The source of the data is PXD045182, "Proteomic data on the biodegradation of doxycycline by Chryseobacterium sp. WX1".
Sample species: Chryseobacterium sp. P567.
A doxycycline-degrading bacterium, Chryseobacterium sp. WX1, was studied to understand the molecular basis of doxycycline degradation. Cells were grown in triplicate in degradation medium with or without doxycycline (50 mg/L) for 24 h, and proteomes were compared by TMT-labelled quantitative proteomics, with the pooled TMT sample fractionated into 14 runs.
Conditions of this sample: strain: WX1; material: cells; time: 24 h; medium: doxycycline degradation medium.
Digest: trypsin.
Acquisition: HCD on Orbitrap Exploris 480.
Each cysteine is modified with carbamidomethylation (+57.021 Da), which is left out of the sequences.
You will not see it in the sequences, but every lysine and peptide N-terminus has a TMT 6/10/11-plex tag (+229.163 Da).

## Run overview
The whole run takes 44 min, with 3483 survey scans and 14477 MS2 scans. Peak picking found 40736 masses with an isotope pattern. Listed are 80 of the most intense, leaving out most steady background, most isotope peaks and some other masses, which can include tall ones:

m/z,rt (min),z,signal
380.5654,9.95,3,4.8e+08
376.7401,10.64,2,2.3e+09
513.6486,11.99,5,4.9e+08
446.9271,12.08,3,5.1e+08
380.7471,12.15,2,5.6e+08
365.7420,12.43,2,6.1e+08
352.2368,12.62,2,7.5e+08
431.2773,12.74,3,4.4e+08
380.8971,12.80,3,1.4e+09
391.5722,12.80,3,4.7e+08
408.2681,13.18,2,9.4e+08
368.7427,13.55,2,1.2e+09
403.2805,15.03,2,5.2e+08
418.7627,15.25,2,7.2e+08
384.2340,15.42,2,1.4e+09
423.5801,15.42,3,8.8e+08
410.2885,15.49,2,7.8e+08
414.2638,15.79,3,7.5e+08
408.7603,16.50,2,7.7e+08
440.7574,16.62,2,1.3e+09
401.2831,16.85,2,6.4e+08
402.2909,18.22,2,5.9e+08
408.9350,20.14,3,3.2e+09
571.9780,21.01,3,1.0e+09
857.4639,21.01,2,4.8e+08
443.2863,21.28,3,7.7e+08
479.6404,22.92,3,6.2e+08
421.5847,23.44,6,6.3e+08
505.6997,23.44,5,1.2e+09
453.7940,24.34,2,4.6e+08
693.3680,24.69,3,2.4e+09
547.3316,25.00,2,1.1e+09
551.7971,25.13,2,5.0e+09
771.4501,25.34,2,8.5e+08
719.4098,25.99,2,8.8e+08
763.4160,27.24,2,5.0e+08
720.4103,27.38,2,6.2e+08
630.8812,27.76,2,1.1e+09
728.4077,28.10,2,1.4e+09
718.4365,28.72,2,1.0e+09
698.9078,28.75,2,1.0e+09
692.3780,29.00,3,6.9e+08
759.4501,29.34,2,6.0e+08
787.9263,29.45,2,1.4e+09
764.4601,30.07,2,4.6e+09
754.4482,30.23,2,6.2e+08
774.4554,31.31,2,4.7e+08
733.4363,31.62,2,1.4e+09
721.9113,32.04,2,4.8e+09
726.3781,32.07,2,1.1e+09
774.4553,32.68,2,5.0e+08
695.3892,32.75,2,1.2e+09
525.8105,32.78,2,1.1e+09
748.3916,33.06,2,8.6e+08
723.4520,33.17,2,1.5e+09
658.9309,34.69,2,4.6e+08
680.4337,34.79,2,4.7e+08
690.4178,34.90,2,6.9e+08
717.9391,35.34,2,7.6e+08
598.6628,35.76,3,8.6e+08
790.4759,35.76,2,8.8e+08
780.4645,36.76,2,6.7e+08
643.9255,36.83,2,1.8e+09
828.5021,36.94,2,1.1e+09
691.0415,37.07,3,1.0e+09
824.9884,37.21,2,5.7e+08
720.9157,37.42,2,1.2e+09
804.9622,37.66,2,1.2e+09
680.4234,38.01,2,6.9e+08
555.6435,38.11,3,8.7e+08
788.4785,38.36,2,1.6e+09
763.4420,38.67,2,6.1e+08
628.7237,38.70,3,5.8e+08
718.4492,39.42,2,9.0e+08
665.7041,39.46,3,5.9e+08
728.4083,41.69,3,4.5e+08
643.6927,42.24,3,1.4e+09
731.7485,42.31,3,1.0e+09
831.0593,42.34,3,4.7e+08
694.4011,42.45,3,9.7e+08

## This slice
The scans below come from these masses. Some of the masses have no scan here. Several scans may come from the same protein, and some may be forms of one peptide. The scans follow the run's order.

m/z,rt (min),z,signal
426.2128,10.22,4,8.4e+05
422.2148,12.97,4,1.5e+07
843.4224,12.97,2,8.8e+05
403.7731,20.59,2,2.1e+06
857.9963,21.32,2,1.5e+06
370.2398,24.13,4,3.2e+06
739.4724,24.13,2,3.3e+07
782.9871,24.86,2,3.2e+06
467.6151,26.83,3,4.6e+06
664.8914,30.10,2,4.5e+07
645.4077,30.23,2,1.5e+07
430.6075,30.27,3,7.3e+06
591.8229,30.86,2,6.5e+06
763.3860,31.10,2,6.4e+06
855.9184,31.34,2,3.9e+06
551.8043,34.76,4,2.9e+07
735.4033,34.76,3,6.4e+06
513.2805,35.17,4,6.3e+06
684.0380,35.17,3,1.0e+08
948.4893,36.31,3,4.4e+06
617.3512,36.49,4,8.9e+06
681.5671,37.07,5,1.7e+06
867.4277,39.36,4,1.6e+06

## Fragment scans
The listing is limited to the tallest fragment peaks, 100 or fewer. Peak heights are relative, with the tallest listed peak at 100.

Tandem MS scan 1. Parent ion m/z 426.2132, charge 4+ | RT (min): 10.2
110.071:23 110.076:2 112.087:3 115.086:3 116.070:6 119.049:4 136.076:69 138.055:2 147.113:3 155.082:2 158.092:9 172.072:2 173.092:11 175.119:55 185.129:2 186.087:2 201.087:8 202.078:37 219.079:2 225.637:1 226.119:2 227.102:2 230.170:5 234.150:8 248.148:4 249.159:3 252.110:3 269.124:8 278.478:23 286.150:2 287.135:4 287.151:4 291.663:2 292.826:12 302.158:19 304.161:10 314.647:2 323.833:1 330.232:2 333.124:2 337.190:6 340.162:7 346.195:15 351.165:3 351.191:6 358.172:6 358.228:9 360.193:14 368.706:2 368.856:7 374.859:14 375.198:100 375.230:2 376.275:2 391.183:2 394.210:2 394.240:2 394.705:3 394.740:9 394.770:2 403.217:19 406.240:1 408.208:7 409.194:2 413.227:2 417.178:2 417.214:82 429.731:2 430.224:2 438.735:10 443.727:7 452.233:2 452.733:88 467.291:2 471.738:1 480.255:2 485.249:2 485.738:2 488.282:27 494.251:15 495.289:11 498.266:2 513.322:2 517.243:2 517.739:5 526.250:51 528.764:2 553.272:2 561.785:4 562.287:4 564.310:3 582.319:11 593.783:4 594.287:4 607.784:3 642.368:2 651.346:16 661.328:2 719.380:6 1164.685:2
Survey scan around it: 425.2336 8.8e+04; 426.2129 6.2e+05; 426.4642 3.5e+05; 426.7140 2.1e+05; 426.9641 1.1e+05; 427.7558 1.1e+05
Interpretation: QHSHNAM[Oxidation]YLAER
Estimated confidence: firm
What each peak is: 110.07 (imm. H); 112.09 (imm. R-NH3); 136.08 (imm. Y); 158.09 (y(1)-NH3); 173.09 (internal-AE-CO); 175.12 (y(1)); 185.13 (internal-LA); 186.09 (internal-NA); 201.09 (internal-AE); 219.08 (internal-AM[Oxidation]); 230.17 (tag ion); 248.15 (b(2)++); 252.11 (internal-HN); 278.48 (b(5)+++); 286.15 (y(2)-H2O); 287.14 (y(2)-NH3); 291.66 (b(3)++); 302.16 (b(6)+++); 304.16 (y(2)); 330.23 (a(1)); 333.12 (internal-NAM[Oxidation]); 351.17 (b(7)+++); 351.19 (b(4)-H2O++); 358.17 (y(3)-NH3); 358.23 (b(1)); 360.19 (b(4)++); 375.20 (y(3)); 391.18 (y(6)-NH3++); 408.21 (b(5)-H2O++); 417.21 (b(5)++); 443.73 (b(6)-H2O++); 452.73 (b(6)++); 467.29 (a(2)); 488.28 (y(4)); 495.29 (b(2)); 517.24 (b(7)-H2O++); 517.74 (b(7)-NH3++); 526.25 (b(7)++); 564.31 (b(3)-H2O); 582.32 (b(3)); 607.78 (b(8)++); 651.35 (y(5)); 719.38 (b(4))

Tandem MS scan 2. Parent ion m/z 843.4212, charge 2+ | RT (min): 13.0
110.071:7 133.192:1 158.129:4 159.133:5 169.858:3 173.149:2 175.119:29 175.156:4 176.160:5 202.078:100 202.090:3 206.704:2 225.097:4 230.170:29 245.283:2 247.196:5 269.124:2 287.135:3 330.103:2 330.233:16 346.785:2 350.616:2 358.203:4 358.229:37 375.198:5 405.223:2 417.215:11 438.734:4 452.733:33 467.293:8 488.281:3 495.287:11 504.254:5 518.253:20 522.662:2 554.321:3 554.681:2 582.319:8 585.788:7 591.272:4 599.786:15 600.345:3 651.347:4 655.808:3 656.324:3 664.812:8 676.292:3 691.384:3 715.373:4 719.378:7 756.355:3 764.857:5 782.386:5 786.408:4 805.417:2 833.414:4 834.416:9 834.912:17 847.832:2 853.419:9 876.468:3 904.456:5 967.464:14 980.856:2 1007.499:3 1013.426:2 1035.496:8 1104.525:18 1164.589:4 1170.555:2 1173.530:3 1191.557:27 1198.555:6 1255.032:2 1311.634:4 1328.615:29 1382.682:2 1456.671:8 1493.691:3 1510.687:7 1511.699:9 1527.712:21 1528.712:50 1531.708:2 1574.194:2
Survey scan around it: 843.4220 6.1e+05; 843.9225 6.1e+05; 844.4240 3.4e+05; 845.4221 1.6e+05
Relative to scan 1, this peptide measures about 16.00 Da lighter. Recurring here: scan 1's b(2), b(3), b(4), b(6)++, y(1), y(3), y(4) and y(5). Shifted by that mass, divided by the ion's charge: scan 1's b(7)++ to 518.25, b(8)++ to 599.79.
Interpretation: QHSHNAMYLAER
Estimated confidence: firm
What each peak is: 110.07 (imm. H); 175.12 (y(1)); 225.10 (internal-HS); 230.17 (tag ion); 287.14 (y(2)-NH3); 330.23 (a(1)); 358.23 (b(1)); 375.20 (y(3)); 452.73 (b(6)++); 467.29 (a(2)); 488.28 (y(4)); 495.29 (b(2)); 518.25 (b(7)++); 554.32 (a(3)); 582.32 (b(3)); 591.27 (b(8)-NH3++); 599.79 (b(8)++); 651.35 (y(5)); 655.81 (y(11)-H2O++); 656.32 (b(9)++); 664.81 (y(11)++); 691.38 (a(4)); 719.38 (b(4)); 782.39 (y(6)); 833.41 (b(5)); 834.42 (prec-H2O++); 834.91 (prec-NH3++); 853.42 (y(7)); 876.47 (a(6)); 904.46 (b(6)); 967.46 (y(8)); 1007.50 (a(7)); 1035.50 (b(7)); 1104.53 (y(9)); 1191.56 (y(10)); 1198.56 (b(8)); 1311.63 (b(9)); 1328.62 (y(11)); 1382.68 (b(10))

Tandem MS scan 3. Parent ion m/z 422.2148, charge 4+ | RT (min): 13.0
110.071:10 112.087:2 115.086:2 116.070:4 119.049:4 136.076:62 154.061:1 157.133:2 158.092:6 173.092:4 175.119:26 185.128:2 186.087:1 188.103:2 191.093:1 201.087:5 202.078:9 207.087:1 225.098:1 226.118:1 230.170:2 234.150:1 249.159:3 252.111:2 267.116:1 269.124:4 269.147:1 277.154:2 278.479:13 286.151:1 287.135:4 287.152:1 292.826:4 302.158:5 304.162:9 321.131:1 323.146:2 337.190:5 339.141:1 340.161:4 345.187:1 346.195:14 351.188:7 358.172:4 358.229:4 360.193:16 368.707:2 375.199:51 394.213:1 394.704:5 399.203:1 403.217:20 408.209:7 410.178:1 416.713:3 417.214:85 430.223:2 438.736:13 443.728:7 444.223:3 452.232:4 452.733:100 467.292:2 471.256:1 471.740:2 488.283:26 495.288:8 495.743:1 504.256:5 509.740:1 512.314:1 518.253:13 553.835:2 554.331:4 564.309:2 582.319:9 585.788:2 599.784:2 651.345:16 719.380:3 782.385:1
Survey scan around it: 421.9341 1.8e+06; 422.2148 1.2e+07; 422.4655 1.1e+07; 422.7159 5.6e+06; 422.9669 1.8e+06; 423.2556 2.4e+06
Same neutral mass as scan 2, in a different charge state and at about the same time. Shared peaks include that scan's b(6)++, b(7)++, b(8)++, y(1), y(3), y(4), y(5) and y(6).
Interpretation: QHSHNAMYLAER
Estimated confidence: firm
What each peak is: 110.07 (imm. H); 112.09 (imm. R-NH3); 136.08 (imm. Y); 157.13 (internal-LA-CO); 158.09 (y(1)-NH3); 173.09 (internal-AE-CO); 175.12 (y(1)); 185.13 (internal-LA); 186.09 (internal-NA); 188.10 (y(3)++); 201.09 (internal-AE); 207.09 (internal-HS-H2O); 225.10 (internal-HS); 230.17 (tag ion); 249.16 (internal-YL-CO); 252.11 (internal-HN); 277.15 (internal-YL); 278.48 (b(5)+++); 286.15 (y(2)-H2O); 287.14 (y(2)-NH3); 302.16 (b(6)+++); 304.16 (y(2)); 321.13 (internal-SHN-H2O); 323.15 (internal-HNA); 339.14 (internal-SHN); 351.19 (b(4)-H2O++); 358.17 (y(3)-NH3); 358.23 (b(1)); 360.19 (b(4)++); 375.20 (y(3)); 408.21 (b(5)-H2O++); 410.18 (internal-SHNA); 417.21 (b(5)++); 443.73 (b(6)-H2O++); 444.22 (b(6)-NH3++); 452.73 (b(6)++); 467.29 (a(2)); 471.26 (y(4)-NH3); 488.28 (y(4)); 495.29 (b(2)); 509.74 (b(7)-NH3++); 518.25 (b(7)++); 564.31 (b(3)-H2O); 582.32 (b(3)); 599.78 (b(8)++); 651.35 (y(5)); 719.38 (b(4)); 782.39 (y(6))

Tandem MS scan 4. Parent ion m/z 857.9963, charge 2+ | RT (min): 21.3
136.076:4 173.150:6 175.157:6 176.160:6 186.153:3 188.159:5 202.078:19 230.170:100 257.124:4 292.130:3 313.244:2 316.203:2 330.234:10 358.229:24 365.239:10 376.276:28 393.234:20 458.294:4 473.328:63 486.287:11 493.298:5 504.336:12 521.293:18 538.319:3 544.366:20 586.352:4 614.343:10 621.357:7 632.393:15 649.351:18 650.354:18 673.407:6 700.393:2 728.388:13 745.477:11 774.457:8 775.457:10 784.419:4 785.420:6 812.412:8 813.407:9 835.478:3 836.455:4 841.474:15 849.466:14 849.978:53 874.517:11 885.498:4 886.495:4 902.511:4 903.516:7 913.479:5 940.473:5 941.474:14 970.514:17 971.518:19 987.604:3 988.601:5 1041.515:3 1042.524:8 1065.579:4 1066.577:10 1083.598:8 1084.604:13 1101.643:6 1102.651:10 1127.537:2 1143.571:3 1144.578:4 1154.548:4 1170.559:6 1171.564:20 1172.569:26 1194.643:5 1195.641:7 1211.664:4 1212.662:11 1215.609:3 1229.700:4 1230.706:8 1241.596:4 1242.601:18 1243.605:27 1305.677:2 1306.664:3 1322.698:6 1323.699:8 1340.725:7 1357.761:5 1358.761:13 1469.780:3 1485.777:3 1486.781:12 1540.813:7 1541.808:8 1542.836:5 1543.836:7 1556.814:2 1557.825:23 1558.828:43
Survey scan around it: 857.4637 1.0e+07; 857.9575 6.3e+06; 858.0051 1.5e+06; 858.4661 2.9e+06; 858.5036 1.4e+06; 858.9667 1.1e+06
Interpretation: QQQNIEIQQK
Estimated confidence: firm
What each peak is: 230.17 (tag ion); 330.23 (a(1)); 358.23 (b(1)); 376.28 (y(1)); 458.29 (a(2)); 486.29 (b(2)); 504.34 (y(2)); 586.35 (a(3)); 614.34 (b(3)); 632.39 (y(3)); 700.39 (a(4)); 728.39 (b(4)); 745.48 (y(4)); 841.47 (b(5)); 874.52 (y(5)); 970.51 (b(6)); 971.52 (b(6) isotope); 987.60 (y(6)); 1065.58 (b(7)-H2O); 1066.58 (b(7)-NH3); 1083.60 (b(7)); 1101.64 (y(7)); 1194.64 (b(8)-NH3); 1195.64 (b(8)-NH3 isotope); 1211.66 (b(8)); 1229.70 (y(8)); 1322.70 (b(9)-NH3); 1323.70 (b(9)-NH3 isotope); 1340.73 (y(9)-NH3); 1357.76 (y(9))
Further peaks fit a co-eluting peptide: YQQYQTEAPK (2+), giving 473.33 (y(2)); 521.29 (b(2)); 544.37 (y(3)); 649.35 (b(3)); 673.41 (y(4)); 774.46 (y(5)); 812.41 (b(4)); 902.51 (y(6)); 940.47 (b(5)); 1041.52 (b(6)); 1170.56 (b(7)); 1241.60 (b(8))

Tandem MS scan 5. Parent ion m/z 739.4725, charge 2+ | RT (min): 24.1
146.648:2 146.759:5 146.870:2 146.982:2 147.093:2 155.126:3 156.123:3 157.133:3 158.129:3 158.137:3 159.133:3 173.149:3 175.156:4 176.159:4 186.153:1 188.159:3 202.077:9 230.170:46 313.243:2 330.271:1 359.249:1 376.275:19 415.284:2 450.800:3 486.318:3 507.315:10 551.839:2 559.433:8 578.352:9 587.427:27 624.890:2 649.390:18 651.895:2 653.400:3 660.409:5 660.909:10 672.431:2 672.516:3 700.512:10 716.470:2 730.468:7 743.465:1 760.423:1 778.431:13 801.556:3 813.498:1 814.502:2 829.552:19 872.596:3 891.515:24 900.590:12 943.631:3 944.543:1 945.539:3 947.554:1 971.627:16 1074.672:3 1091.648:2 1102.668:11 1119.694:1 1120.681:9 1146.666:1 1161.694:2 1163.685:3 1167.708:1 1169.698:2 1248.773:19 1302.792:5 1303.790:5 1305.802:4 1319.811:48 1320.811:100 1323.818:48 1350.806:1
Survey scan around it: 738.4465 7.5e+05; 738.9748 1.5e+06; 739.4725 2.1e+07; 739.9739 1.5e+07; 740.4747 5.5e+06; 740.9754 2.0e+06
Interpretation: KLEAAMK
Estimated confidence: firm
What each peak is: 230.17 (tag ion); 359.25 (y(1)-NH3); 376.28 (y(1)); 450.80 (b(4)++); 486.32 (b(5)++); 507.32 (y(2)); 551.84 (b(6)++); 559.43 (a(1)); 578.35 (y(3)); 587.43 (b(1)); 649.39 (y(4)); 672.52 (a(2)); 700.51 (b(2)); 730.47 (prec-H2O++); 760.42 (y(5)-H2O); 778.43 (y(5)); 801.56 (a(3)); 829.55 (b(3)); 872.60 (a(4)); 891.52 (y(6)); 900.59 (b(4)); 943.63 (a(5)); 971.63 (b(5)); 1074.67 (a(6)); 1102.67 (b(6))

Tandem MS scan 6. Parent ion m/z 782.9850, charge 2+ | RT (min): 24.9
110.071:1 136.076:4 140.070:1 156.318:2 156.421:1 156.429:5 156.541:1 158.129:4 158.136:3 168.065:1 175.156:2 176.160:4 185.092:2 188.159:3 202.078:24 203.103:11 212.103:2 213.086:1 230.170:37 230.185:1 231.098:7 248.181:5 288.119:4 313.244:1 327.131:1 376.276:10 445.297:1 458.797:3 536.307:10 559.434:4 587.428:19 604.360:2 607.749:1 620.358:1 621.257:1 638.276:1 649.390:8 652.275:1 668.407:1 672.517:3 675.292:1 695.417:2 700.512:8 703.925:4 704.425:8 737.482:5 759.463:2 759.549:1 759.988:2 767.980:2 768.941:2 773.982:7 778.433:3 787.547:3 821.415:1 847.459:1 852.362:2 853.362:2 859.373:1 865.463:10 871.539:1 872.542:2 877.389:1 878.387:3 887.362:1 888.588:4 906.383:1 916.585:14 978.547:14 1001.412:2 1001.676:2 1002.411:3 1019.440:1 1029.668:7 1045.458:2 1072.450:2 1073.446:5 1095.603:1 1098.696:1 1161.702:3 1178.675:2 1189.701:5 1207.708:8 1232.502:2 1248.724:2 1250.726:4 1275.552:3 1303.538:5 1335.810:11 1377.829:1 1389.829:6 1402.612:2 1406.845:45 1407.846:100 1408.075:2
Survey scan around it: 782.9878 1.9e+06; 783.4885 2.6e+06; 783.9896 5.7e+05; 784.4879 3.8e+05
Interpretation: KLSEICK
Estimated confidence: good
What each peak is: 230.17 (tag ion); 376.28 (y(1)); 458.80 (b(4)++); 536.31 (y(2)); 559.43 (a(1)); 587.43 (b(1)); 649.39 (y(3)); 672.52 (a(2)); 700.51 (b(2)); 759.55 (a(3)); 773.98 (prec-H2O++); 778.43 (y(4)); 787.55 (b(3)); 847.46 (y(5)-H2O); 865.46 (y(5)); 888.59 (a(4)); 916.59 (b(4)); 978.55 (y(6)); 1001.68 (a(5)); 1029.67 (b(5)); 1161.70 (a(6)); 1189.70 (b(6))

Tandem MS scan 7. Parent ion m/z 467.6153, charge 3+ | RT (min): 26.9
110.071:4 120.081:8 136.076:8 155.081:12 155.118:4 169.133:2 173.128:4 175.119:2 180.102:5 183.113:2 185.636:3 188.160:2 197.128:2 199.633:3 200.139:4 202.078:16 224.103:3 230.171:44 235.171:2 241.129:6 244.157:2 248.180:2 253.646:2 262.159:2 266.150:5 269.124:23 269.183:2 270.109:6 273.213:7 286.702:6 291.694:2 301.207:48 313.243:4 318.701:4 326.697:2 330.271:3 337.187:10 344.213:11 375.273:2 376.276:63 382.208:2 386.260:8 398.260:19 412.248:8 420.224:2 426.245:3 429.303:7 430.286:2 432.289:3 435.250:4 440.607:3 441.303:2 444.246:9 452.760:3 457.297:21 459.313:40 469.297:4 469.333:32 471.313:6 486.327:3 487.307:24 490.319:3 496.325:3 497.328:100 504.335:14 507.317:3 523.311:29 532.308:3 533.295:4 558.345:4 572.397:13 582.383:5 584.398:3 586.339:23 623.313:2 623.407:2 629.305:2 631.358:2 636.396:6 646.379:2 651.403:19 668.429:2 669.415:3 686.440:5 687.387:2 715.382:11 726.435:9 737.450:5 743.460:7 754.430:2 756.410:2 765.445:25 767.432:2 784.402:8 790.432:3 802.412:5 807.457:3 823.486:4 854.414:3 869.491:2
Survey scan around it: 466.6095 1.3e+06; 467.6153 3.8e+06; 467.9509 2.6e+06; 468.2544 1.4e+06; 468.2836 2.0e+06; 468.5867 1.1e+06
Interpretation: APVPGNLM[Oxidation]K
Estimated confidence: firm
What each peak is: 155.08 (internal-PG); 169.13 (internal-PV-CO); 197.13 (internal-PV); 230.17 (tag ion); 253.65 (y(2)-NH3++); 262.16 (y(2)++); 269.12 (internal-PGN); 273.21 (a(1)); 286.70 (y(3)-CH4SO++); 301.21 (b(1)); 318.70 (y(3)++); 376.28 (y(1)); 382.21 (internal-PGNL); 398.26 (b(2)); 444.25 (y(6)-NH3++); 452.76 (y(6)++); 459.31 (y(2)-CH4SO); 469.33 (a(3)); 497.33 (b(3)); 523.31 (y(2)); 572.40 (y(3)-CH4SO); 623.41 (a(5)); 636.40 (y(3)); 651.40 (b(5)); 686.44 (y(4)-CH4SO); 737.45 (a(6)); 743.46 (y(5)-CH4SO); 765.45 (b(6)); 790.43 (y(5)-NH3); 807.46 (y(5))

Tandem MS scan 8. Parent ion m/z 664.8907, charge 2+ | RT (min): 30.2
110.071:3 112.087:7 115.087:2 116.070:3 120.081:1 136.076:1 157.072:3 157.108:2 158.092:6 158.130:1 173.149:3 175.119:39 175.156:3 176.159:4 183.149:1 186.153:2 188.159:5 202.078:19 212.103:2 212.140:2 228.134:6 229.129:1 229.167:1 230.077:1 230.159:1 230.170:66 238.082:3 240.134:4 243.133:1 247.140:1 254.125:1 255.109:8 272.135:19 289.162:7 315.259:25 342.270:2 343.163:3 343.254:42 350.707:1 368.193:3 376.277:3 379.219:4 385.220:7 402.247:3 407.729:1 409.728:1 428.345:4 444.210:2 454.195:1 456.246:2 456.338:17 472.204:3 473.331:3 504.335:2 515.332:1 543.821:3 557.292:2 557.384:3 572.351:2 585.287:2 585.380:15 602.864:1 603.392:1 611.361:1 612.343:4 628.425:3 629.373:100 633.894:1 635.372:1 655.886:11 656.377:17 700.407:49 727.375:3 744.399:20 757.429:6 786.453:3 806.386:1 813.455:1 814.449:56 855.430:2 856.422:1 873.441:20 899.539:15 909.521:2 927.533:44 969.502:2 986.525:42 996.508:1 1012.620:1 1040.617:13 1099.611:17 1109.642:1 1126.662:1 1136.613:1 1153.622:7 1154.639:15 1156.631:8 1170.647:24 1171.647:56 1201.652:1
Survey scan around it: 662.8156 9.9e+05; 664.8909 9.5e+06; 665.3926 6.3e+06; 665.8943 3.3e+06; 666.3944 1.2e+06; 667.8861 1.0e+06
Interpretation: LIEDGGIINR
Estimated confidence: firm
What each peak is: 112.09 (imm. R-NH3); 157.11 (y(1)-H2O); 158.09 (y(1)-NH3); 175.12 (y(1)); 228.13 (internal-IN); 230.08 (internal-DGG); 230.17 (tag ion); 243.13 (internal-IE); 272.14 (y(2)-NH3); 289.16 (y(2)); 315.26 (a(1)); 343.16 (internal-DGGI); 343.25 (b(1)); 385.22 (y(3)-NH3); 402.25 (y(3)); 428.35 (a(2)); 456.34 (b(2)); 515.33 (y(4)); 557.38 (a(3)); 572.35 (y(5)); 585.38 (b(3)); 612.34 (y(6)-NH3); 629.37 (y(6)); 655.89 (prec-H2O++); 656.38 (prec-NH3++); 700.41 (b(4)); 727.38 (y(7)-NH3); 744.40 (y(7)); 757.43 (b(5)); 786.45 (a(6)); 814.45 (b(6)); 855.43 (y(8)-H2O); 856.42 (y(8)-NH3); 873.44 (y(8)); 899.54 (a(7)); 909.52 (b(7)-H2O); 927.53 (b(7)); 969.50 (y(9)-NH3); 986.53 (y(9)); 1012.62 (a(8)); 1040.62 (b(8))

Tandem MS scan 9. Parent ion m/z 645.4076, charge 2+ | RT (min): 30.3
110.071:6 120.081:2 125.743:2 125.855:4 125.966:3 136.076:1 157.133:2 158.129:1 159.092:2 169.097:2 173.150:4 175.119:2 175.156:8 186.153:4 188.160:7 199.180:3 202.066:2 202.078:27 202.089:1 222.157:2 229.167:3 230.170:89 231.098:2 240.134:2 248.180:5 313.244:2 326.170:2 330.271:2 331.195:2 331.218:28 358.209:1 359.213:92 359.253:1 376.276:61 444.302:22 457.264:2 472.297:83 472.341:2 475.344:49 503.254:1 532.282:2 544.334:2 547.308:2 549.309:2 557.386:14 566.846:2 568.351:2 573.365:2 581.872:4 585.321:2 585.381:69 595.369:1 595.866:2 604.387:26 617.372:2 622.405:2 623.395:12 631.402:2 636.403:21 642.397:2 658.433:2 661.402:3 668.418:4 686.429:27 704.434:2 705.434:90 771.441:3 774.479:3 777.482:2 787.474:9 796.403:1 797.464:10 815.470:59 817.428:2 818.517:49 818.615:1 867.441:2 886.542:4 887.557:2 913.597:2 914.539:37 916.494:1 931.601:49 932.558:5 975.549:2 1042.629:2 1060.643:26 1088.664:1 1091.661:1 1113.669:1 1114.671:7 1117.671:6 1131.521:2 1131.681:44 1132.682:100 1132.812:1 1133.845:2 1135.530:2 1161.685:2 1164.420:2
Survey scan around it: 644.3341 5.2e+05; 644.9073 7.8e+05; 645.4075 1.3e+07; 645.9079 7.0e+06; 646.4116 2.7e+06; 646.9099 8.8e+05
Interpretation: ELITEVK
Estimated confidence: firm
What each peak is: 230.17 (tag ion); 231.10 (internal-TE); 331.22 (a(1)); 359.21 (b(1)); 359.25 (y(1)-NH3); 376.28 (y(1)); 444.30 (a(2)); 457.26 (internal-LITE); 472.30 (b(2)); 475.34 (y(2)); 557.39 (a(3)); 585.38 (b(3)); 604.39 (y(3)); 636.40 (prec-H2O++); 658.43 (a(4)); 668.42 (b(4)-H2O); 686.43 (b(4)); 705.43 (y(4)); 787.47 (a(5)); 797.46 (b(5)-H2O); 815.47 (b(5)); 818.52 (y(5)); 886.54 (a(6)); 913.60 (y(6)-H2O); 914.54 (b(6)); 931.60 (y(6))

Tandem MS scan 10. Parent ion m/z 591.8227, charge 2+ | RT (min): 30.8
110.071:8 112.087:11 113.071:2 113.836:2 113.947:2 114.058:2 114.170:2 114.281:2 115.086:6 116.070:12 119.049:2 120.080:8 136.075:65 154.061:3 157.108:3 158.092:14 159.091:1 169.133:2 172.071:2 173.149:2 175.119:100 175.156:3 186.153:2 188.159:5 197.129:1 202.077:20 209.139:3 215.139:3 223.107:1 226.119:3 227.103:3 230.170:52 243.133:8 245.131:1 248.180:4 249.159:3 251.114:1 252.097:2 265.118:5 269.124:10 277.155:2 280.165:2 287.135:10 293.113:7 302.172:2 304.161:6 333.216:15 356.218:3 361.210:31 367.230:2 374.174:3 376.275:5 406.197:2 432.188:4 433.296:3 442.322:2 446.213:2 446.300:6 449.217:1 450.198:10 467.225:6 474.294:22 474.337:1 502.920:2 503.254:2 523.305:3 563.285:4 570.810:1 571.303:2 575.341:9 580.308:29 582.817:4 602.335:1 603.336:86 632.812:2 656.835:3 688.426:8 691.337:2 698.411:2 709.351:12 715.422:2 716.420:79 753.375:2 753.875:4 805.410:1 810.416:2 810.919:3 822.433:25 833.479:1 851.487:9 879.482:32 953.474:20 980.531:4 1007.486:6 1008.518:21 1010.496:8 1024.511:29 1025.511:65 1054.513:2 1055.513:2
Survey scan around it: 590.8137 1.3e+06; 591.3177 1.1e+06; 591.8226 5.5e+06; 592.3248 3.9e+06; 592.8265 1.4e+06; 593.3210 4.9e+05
Interpretation: MIELYER
Estimated confidence: firm
What each peak is: 112.09 (imm. R-NH3); 136.08 (imm. Y); 157.11 (y(1)-H2O); 158.09 (y(1)-NH3); 175.12 (y(1)); 215.14 (internal-IE-CO); 230.17 (tag ion); 243.13 (internal-IE); 249.16 (internal-LY-CO); 265.12 (internal-YE-CO); 277.16 (internal-LY); 287.14 (y(2)-NH3); 293.11 (internal-YE); 304.16 (y(2)); 333.22 (a(1)); 356.22 (internal-IEL); 361.21 (b(1)); 406.20 (internal-ELY); 446.30 (a(2)); 449.22 (y(3)-H2O); 450.20 (y(3)-NH3); 467.23 (y(3)); 474.29 (b(2)); 563.29 (y(4)-NH3); 575.34 (a(3)); 580.31 (y(4)); 582.82 (prec-H2O++); 603.34 (b(3)); 688.43 (a(4)); 691.34 (y(5)-H2O); 698.41 (b(4)-H2O); 709.35 (y(5)); 716.42 (b(4)); 805.41 (y(6)-NH3); 822.43 (y(6)); 851.49 (a(5)); 879.48 (b(5)); 980.53 (a(6)); 1008.52 (b(6))

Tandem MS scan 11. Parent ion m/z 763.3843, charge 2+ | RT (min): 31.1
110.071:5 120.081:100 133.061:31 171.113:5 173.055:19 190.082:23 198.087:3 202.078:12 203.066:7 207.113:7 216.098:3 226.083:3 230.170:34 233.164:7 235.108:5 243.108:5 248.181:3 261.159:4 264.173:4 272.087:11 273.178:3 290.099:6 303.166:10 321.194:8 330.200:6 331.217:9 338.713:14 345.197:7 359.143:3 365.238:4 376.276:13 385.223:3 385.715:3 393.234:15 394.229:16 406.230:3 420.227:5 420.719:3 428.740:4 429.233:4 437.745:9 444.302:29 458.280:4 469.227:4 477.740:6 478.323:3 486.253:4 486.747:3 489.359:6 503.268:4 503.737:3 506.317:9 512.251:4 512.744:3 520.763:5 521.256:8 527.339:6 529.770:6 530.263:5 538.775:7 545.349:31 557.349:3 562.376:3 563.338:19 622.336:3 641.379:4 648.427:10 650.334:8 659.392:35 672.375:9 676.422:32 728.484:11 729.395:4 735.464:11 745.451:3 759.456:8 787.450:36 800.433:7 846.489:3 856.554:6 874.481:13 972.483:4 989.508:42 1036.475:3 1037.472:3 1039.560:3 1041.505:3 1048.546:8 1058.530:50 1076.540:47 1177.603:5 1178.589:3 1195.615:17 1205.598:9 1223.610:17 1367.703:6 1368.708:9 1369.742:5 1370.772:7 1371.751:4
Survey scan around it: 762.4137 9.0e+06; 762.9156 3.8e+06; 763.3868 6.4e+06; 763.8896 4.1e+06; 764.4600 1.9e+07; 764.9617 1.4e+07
Interpretation: TLTNQSDSFLGN
Estimated confidence: good
What each peak is: 120.08 (imm. F); 133.06 (y(1)); 171.11 (internal-LG); 173.06 (y(2)-NH3); 190.08 (y(2)); 198.09 (internal-TN-H2O); 203.07 (internal-SD); 207.11 (internal-SF-CO); 216.10 (internal-TN); 230.17 (tag ion); 233.16 (internal-FL-CO); 235.11 (internal-SF); 243.11 (internal-NQ); 261.16 (internal-FL); 272.09 (internal-SDS-H2O); 290.10 (internal-SDS); 303.17 (y(3)); 331.22 (b(1)); 444.30 (b(2)); 527.34 (b(3)-H2O); 545.35 (b(3)); 641.38 (b(4)-H2O); 659.39 (b(4)); 759.46 (a(5)); 787.45 (b(5)); 846.49 (a(6)); 874.48 (b(6)); 972.48 (b(7)-NH3); 989.51 (b(7)); 1048.55 (a(8)); 1058.53 (b(8)-H2O); 1076.54 (b(8)); 1195.62 (a(9)); 1205.60 (b(9)-H2O); 1223.61 (b(9))

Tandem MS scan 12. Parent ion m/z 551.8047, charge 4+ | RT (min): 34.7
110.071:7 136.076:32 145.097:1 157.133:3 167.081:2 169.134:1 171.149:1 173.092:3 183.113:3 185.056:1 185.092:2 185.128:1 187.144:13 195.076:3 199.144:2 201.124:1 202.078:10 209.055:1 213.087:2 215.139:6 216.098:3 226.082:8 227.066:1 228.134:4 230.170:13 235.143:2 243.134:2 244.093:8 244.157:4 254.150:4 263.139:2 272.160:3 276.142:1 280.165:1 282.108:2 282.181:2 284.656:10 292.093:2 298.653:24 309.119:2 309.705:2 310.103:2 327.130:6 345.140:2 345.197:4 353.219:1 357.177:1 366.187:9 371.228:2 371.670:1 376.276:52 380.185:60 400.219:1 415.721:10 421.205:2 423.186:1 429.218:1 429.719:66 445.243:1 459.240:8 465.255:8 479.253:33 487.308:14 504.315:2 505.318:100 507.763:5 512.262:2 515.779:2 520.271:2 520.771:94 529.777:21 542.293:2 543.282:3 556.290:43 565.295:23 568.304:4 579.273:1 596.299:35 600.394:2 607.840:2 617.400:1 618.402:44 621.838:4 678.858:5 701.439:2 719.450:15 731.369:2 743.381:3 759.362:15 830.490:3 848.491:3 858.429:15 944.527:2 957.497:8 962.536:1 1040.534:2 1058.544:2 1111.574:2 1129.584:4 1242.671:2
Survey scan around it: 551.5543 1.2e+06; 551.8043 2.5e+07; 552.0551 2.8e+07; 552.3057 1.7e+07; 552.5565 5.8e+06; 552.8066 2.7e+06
Interpretation: DNHYVVTAINETLEK
Estimated confidence: firm
What each peak is: 110.07 (imm. H); 136.08 (imm. Y); 145.10 (internal-TA-CO); 157.13 (internal-AI-CO); 171.15 (internal-VV-CO); 173.09 (internal-TA); 183.11 (internal-VT-H2O); 185.13 (internal-AI); 187.14 (internal-TL-CO); 199.14 (internal-VV); 201.12 (internal-VT); 215.14 (internal-TL); 216.10 (internal-NE-CO); 226.08 (internal-NE-H2O); 228.13 (internal-IN); 230.17 (tag ion); 235.14 (internal-YV-CO); 243.13 (internal-LE); 244.09 (internal-NE); 244.16 (y(2)-H2O++); 254.15 (internal-VTA-H2O); 263.14 (internal-YV); 272.16 (internal-VTA); 298.65 (b(3)++); 309.71 (y(3)++); 327.13 (internal-NET-H2O); 345.14 (internal-NET); 345.20 (b(1)); 357.18 (internal-INE); 371.23 (internal-VVTA); 371.67 (b(4)-NH3++); 376.28 (y(1)); 380.19 (b(4)++); 400.22 (internal-TAIN); 421.21 (b(5)-NH3++); 429.72 (b(5)++); 459.24 (b(2)); 479.25 (b(6)++); 487.31 (y(2)-H2O); 505.32 (y(2)); 520.77 (b(7)-H2O++); 529.78 (b(7)++); 556.29 (b(8)-H2O++); 565.30 (b(8)++); 568.30 (a(3)); 579.27 (b(3)-NH3); 596.30 (b(3)); 600.39 (y(3)-H2O); 618.40 (y(3)); 621.84 (b(9)++); 678.86 (b(10)++); 701.44 (y(4)-H2O); 719.45 (y(4)); 731.37 (a(4)); 743.38 (b(11)++); 759.36 (b(4)); 848.49 (y(5)); 858.43 (b(5)); 944.53 (y(6)-H2O); 957.50 (b(6)); 962.54 (y(6)); 1040.53 (b(7)-H2O); 1058.54 (b(7)); 1111.57 (b(8)-H2O); 1129.58 (b(8)); 1242.67 (b(9))

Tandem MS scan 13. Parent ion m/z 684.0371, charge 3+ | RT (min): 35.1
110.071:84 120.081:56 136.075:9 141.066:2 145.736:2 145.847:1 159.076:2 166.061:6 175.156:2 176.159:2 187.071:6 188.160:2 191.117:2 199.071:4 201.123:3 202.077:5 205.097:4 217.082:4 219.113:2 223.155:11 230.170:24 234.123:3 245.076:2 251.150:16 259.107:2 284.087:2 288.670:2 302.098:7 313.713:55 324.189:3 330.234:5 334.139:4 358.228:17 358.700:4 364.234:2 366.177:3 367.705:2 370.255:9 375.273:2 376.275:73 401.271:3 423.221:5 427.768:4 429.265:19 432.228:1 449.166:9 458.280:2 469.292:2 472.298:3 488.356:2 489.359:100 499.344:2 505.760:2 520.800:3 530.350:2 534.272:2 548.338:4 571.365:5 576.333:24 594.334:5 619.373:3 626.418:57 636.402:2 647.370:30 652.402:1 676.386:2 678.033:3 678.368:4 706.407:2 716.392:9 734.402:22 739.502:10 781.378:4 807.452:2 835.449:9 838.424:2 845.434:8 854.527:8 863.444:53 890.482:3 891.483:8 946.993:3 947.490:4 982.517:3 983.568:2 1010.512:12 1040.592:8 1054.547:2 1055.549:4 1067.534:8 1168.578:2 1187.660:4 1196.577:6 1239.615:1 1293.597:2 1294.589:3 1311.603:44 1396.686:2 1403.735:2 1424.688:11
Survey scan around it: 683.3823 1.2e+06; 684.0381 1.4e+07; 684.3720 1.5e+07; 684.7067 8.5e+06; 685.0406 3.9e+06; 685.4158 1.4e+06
Interpretation: QAFASEFGEDIHLK
Estimated confidence: firm
What each peak is: 110.07 (imm. H); 120.08 (imm. F); 141.07 (internal-AS-H2O); 159.08 (internal-AS); 187.07 (internal-GE); 191.12 (internal-AF-CO); 199.07 (internal-SE-H2O); 205.10 (internal-FG); 217.08 (internal-SE); 219.11 (internal-AF); 223.16 (internal-IH-CO); 230.17 (tag ion); 245.08 (internal-ED); 251.15 (internal-IH); 284.09 (internal-GED-H2O); 302.10 (internal-GED); 313.71 (y(3)++); 330.23 (a(1)); 334.14 (internal-EFG); 358.23 (b(1)); 364.23 (internal-IHL); 366.18 (internal-DIH); 370.26 (y(4)++); 376.28 (y(1)); 401.27 (a(2)); 427.77 (y(5)++); 429.27 (b(2)); 449.17 (internal-FGED); 489.36 (y(2)); 520.80 (y(7)++); 548.34 (a(3)); 576.33 (b(3)); 594.33 (y(8)++); 619.37 (a(4)); 626.42 (y(3)); 647.37 (b(4)); 678.03 (prec-H2O+++); 678.37 (prec-NH3+++); 706.41 (a(5)); 716.39 (b(5)-H2O); 734.40 (b(5)); 739.50 (y(4)); 781.38 (b(12)++); 835.45 (a(6)); 838.42 (y(13)-NH3++); 845.43 (b(6)-H2O); 854.53 (y(5)); 863.44 (b(6)); 982.52 (a(7)); 983.57 (y(6)); 1010.51 (b(7)); 1040.59 (y(7)); 1067.53 (b(8)); 1168.58 (a(9)); 1187.66 (y(8)); 1196.58 (b(9)); 1293.60 (b(10)-H2O); 1294.59 (b(10)-H2O isotope); 1311.60 (b(10)); 1396.69 (a(11)); 1403.74 (y(10)); 1424.69 (b(11))

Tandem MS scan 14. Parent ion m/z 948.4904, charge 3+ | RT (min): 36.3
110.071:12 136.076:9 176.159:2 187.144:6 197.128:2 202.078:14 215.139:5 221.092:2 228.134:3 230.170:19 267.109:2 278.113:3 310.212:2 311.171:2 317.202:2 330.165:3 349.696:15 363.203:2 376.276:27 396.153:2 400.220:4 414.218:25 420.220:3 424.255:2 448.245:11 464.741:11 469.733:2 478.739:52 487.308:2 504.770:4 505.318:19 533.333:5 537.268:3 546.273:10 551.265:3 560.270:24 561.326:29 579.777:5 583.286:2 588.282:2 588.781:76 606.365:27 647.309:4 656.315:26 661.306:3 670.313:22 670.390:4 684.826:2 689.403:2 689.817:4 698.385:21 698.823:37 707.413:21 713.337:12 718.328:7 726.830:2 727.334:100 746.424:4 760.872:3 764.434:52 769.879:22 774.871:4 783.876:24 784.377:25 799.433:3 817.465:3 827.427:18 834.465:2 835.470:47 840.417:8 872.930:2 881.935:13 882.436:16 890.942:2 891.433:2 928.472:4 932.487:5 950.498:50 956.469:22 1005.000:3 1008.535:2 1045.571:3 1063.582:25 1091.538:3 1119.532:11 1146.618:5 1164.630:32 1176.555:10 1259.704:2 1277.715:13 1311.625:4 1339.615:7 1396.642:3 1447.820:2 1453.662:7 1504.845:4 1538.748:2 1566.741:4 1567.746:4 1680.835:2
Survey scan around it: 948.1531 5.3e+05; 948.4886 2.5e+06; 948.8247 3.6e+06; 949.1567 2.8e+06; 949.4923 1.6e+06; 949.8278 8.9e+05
Interpretation: SMIHEEYGYGGLLTLDAGTTEK
Estimated confidence: tentative
Close rivals: SMLHEEYGYGGLLTLDAGTTEK (tentative)
What each peak is for the leading candidate: 110.07 (imm. H); 136.08 (imm. Y); 187.14 (internal-LT-CO); 197.13 (internal-LT-H2O); 215.14 (internal-LT); 221.09 (internal-YG); 228.13 (internal-GGL); 230.17 (tag ion); 267.11 (internal-HE); 278.11 (internal-GYG); 317.20 (b(1)); 330.17 (internal-TLD); 349.70 (b(4)++); 376.28 (y(1)); 396.15 (internal-HEE); 414.22 (b(5)++); 448.25 (b(2)); 469.73 (b(6)-H2O++); 478.74 (b(6)++); 487.31 (y(2)-H2O); 505.32 (y(2)); 533.33 (a(3)); 551.27 (b(7)-H2O++); 560.27 (b(7)++); 561.33 (b(3)); 579.78 (b(8)-H2O++); 588.78 (b(8)++); 606.37 (y(3)); 661.31 (b(9)-H2O++); 670.31 (b(9)++); 670.39 (a(4)); 689.40 (y(4)-H2O); 689.82 (b(10)-H2O++); 698.39 (b(4)); 698.82 (b(10)++); 707.41 (y(4)); 718.33 (b(11)-H2O++); 727.33 (b(11)++); 746.42 (y(5)-H2O); 764.43 (y(5)); 774.87 (b(12)-H2O++); 783.88 (b(12)++); 784.38 (b(12)++ isotope); 799.43 (a(5)); 817.47 (y(6)-H2O); 827.43 (b(5)); 835.47 (y(6)); 840.42 (b(13)++); 881.94 (b(14)-H2O++); 882.44 (b(14)-H2O++ isotope); 890.94 (b(14)++); 928.47 (a(6)); 932.49 (y(7)-H2O); 950.50 (y(7)); 956.47 (b(6)); 1005.00 (b(16)++); 1045.57 (y(8)-H2O); 1063.58 (y(8)); 1091.54 (a(7)); 1119.53 (b(7)); 1146.62 (y(9)-H2O); 1164.63 (y(9)); 1176.56 (b(8)); 1259.70 (y(10)-H2O); 1277.72 (y(10)); 1311.63 (a(9)); 1339.62 (b(9)); 1396.64 (b(10)); 1447.82 (y(12)); 1453.66 (b(11)); 1504.85 (y(13)); 1538.75 (a(12)); 1566.74 (b(12)); 1567.75 (b(12) isotope)

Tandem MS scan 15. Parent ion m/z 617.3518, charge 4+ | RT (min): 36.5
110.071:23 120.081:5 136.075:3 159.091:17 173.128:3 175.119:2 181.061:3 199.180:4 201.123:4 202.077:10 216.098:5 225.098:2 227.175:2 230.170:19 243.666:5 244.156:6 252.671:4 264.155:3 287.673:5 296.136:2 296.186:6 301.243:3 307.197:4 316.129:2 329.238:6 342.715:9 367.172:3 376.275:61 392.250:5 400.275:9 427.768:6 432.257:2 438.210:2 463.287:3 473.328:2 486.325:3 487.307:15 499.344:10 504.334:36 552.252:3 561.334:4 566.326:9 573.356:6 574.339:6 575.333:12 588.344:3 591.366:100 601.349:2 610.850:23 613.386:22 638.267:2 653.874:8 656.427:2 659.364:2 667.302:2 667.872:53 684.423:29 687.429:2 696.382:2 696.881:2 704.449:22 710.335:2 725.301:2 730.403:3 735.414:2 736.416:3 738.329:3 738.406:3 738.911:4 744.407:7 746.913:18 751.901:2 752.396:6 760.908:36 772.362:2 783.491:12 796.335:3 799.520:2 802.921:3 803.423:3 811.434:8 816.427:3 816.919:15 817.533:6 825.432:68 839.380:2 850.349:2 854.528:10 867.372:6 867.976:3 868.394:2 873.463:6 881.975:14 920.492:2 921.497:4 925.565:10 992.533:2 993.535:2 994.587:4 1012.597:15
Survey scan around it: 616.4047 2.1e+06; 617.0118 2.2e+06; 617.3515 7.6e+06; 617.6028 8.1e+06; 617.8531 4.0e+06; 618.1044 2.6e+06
Interpretation: VAVNAVAASHANWELLSQK
Estimated confidence: firm
What each peak is: 110.07 (imm. H); 159.09 (imm. W); 173.13 (internal-LS-CO); 199.18 (internal-LL-CO); 201.12 (internal-LS); 216.10 (internal-SQ); 225.10 (internal-SH); 227.18 (internal-LL); 230.17 (tag ion); 244.16 (y(2)-NH3++); 252.67 (y(2)++); 287.67 (y(3)-NH3++); 296.14 (internal-ASH); 296.19 (y(3)++); 301.24 (a(1)); 316.13 (internal-WE); 329.24 (b(1)); 367.17 (internal-AASH); 376.28 (y(1)); 400.28 (b(2)); 486.33 (y(2)-H2O); 487.31 (y(2)-NH3); 499.34 (b(3)); 504.33 (y(2)); 566.33 (b(10)-H2O++); 573.36 (y(3)-H2O); 574.34 (y(3)-NH3); 575.33 (b(10)++); 591.37 (y(3)); 610.85 (b(11)++); 613.39 (b(4)); 656.43 (a(5)); 659.36 (y(9)++); 667.87 (b(12)++); 684.42 (b(5)); 687.43 (y(4)-NH3); 704.45 (y(4)); 751.90 (b(13)-H2O++); 752.40 (b(13)-NH3++); 760.91 (b(13)++); 783.49 (b(6)); 799.52 (y(5)-H2O); 816.43 (b(14)-H2O++); 816.92 (b(14)-NH3++); 817.53 (y(5)); 825.43 (b(14)++); 854.53 (b(7)); 873.46 (b(15)-NH3++); 881.98 (b(15)++); 925.57 (b(8)); 994.59 (b(9)-H2O); 1012.60 (b(9))
Further peaks fit a co-eluting peptide: TVGEQLAGQFGVGLSR (3+), giving 175.12 (y(1)); 432.26 (y(4)); 588.34 (y(6)); 735.41 (y(7)); 744.41 (b(5)); 920.49 (y(9))

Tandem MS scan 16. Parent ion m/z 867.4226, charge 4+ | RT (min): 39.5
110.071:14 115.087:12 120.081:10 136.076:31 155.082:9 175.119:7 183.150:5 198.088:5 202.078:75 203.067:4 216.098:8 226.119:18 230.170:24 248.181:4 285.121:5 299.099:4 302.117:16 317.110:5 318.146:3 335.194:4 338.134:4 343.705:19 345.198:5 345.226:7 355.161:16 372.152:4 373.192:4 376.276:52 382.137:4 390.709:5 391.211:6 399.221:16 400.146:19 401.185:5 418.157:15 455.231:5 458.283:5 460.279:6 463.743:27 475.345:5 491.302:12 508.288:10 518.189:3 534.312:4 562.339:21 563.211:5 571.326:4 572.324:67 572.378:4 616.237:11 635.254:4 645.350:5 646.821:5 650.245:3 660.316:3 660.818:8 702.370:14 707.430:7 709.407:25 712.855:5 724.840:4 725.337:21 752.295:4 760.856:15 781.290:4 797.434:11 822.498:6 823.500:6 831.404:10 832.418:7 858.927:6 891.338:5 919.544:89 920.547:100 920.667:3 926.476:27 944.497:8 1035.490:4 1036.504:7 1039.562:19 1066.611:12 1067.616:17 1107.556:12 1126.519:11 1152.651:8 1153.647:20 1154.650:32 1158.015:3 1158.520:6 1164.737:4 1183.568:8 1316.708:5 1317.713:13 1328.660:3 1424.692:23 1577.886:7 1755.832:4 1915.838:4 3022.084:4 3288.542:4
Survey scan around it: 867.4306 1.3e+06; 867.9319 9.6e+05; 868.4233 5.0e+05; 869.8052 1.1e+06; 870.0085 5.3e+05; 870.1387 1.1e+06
Interpretation: DLNPQELLPGM[Oxidation]VCSNEPGYYLEGHYGIR
Estimated confidence: firm
What each peak is: 110.07 (imm. H); 136.08 (imm. Y); 175.12 (y(1)); 230.17 (tag ion); 302.12 (internal-PGM[Oxidation]); 318.15 (internal-PGY); 345.20 (b(1)); 345.23 (y(3)); 355.16 (internal-PQE); 401.19 (internal-PGM[Oxidation]V); 458.28 (b(2)); 463.74 (y(8)-H2O++); 508.29 (y(4)); 572.32 (b(3)); 645.35 (y(5)); 702.37 (y(6)); 712.86 (y(12)++); 797.43 (b(5)); 831.40 (y(7)); 926.48 (b(6)); 944.50 (y(8)); 1039.56 (b(7)); 1107.56 (y(9)); 1152.65 (b(8)); 1158.02 (y(20)++); 1158.52 (y(20)++ isotope); 1424.69 (y(12))

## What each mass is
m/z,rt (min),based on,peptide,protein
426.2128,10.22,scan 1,QHSHNAM[Oxidation]YLAER,Aminotransferase class I/II-fold pyridoxal phosphate-dependent enzyme (A0A411DLP4)
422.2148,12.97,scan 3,QHSHNAMYLAER,Aminotransferase class I/II-fold pyridoxal phosphate-dependent enzyme (A0A411DLP4)
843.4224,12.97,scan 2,QHSHNAMYLAER,Aminotransferase class I/II-fold pyridoxal phosphate-dependent enzyme (A0A411DLP4)
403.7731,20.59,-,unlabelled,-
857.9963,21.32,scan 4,QQQNIEIQQK,Toxic anion resistance protein (A0A411DU48)
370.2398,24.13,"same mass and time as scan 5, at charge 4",KLEAAMK,Iron-sulfur cluster carrier protein (A0A411DJG5)
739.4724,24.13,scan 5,KLEAAMK,Iron-sulfur cluster carrier protein (A0A411DJG5)
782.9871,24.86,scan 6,KLSEICK,Aminotransferase class I/II-fold pyridoxal phosphate-dependent enzyme (A0A411DLP4)
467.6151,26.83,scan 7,APVPGNLM[Oxidation]K,Aminopeptidase P family protein (A0A411DIP1)
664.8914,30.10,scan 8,LIEDGGIINR,pyrD
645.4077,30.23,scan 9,ELITEVK,pyrD
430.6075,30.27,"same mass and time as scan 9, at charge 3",ELITEVK,pyrD
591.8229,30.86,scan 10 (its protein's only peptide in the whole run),MIELYER,XRE family transcriptional regulator (A0A411DTH1) (rests on one peptide)
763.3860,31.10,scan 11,TLTNQSDSFLGN,Toxic anion resistance protein (A0A411DU48)
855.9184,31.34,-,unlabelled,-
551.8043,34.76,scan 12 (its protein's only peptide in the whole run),DNHYVVTAINETLEK,Riboflavin synthase (A0A411DHX6) (rests on one peptide)
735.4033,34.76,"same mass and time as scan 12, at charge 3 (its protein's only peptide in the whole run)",DNHYVVTAINETLEK,Riboflavin synthase (A0A411DHX6) (rests on one peptide)
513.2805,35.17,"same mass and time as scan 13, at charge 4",QAFASEFGEDIHLK,Iron-sulfur cluster carrier protein (A0A411DJG5)
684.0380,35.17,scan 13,QAFASEFGEDIHLK,Iron-sulfur cluster carrier protein (A0A411DJG5)
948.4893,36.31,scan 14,SMIHEEYGYGGLLTLDAGTTEK (I or L uncertain),Aminotransferase class I/II-fold pyridoxal phosphate-dependent enzyme (A0A411DLP4)
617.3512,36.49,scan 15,VAVNAVAASHANWELLSQK,Aminopeptidase P family protein (A0A411DIP1)
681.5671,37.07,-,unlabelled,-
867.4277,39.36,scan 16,DLNPQELLPGM[Oxidation]VCSNEPGYYLEGHYGIR,Aminopeptidase P family protein (A0A411DIP1)

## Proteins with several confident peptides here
- Scans 1, 2, 3, 6 and 14: 3 peptides of Aminotransferase class I/II-fold pyridoxal phosphate-dependent enzyme (EU348_08380, A0A411DLP4, Chryseobacterium indologenes). These scans cover residues 166-172, 264-275 and 299-320 of its 409 residues.
- Scans 4 and 11: 2 peptides of Toxic anion resistance protein (EU348_14695, A0A411DU48, Chryseobacterium indologenes). These scans cover residues 63-74 and 275-284 of its 366 residues.
- Scans 5 and 13: 2 peptides of Iron-sulfur cluster carrier protein (EU348_04785, A0A411DJG5, Chryseobacterium indologenes). These scans cover residues 46-66 of its 368 residues.
- Scans 7, 15 and 16: 3 peptides of Aminopeptidase P family protein (EU348_03315, A0A411DIP1, Chryseobacterium indologenes). These scans cover residues 110-128, 289-297 and 485-512 of its 589 residues.
- Scans 8 and 9: 2 peptides of Dihydroorotate dehydrogenase (quinone) (pyrD, A0A411DRF6, Chryseobacterium indologenes). These scans cover residues 104-113 and 193-199 of its 345 residues.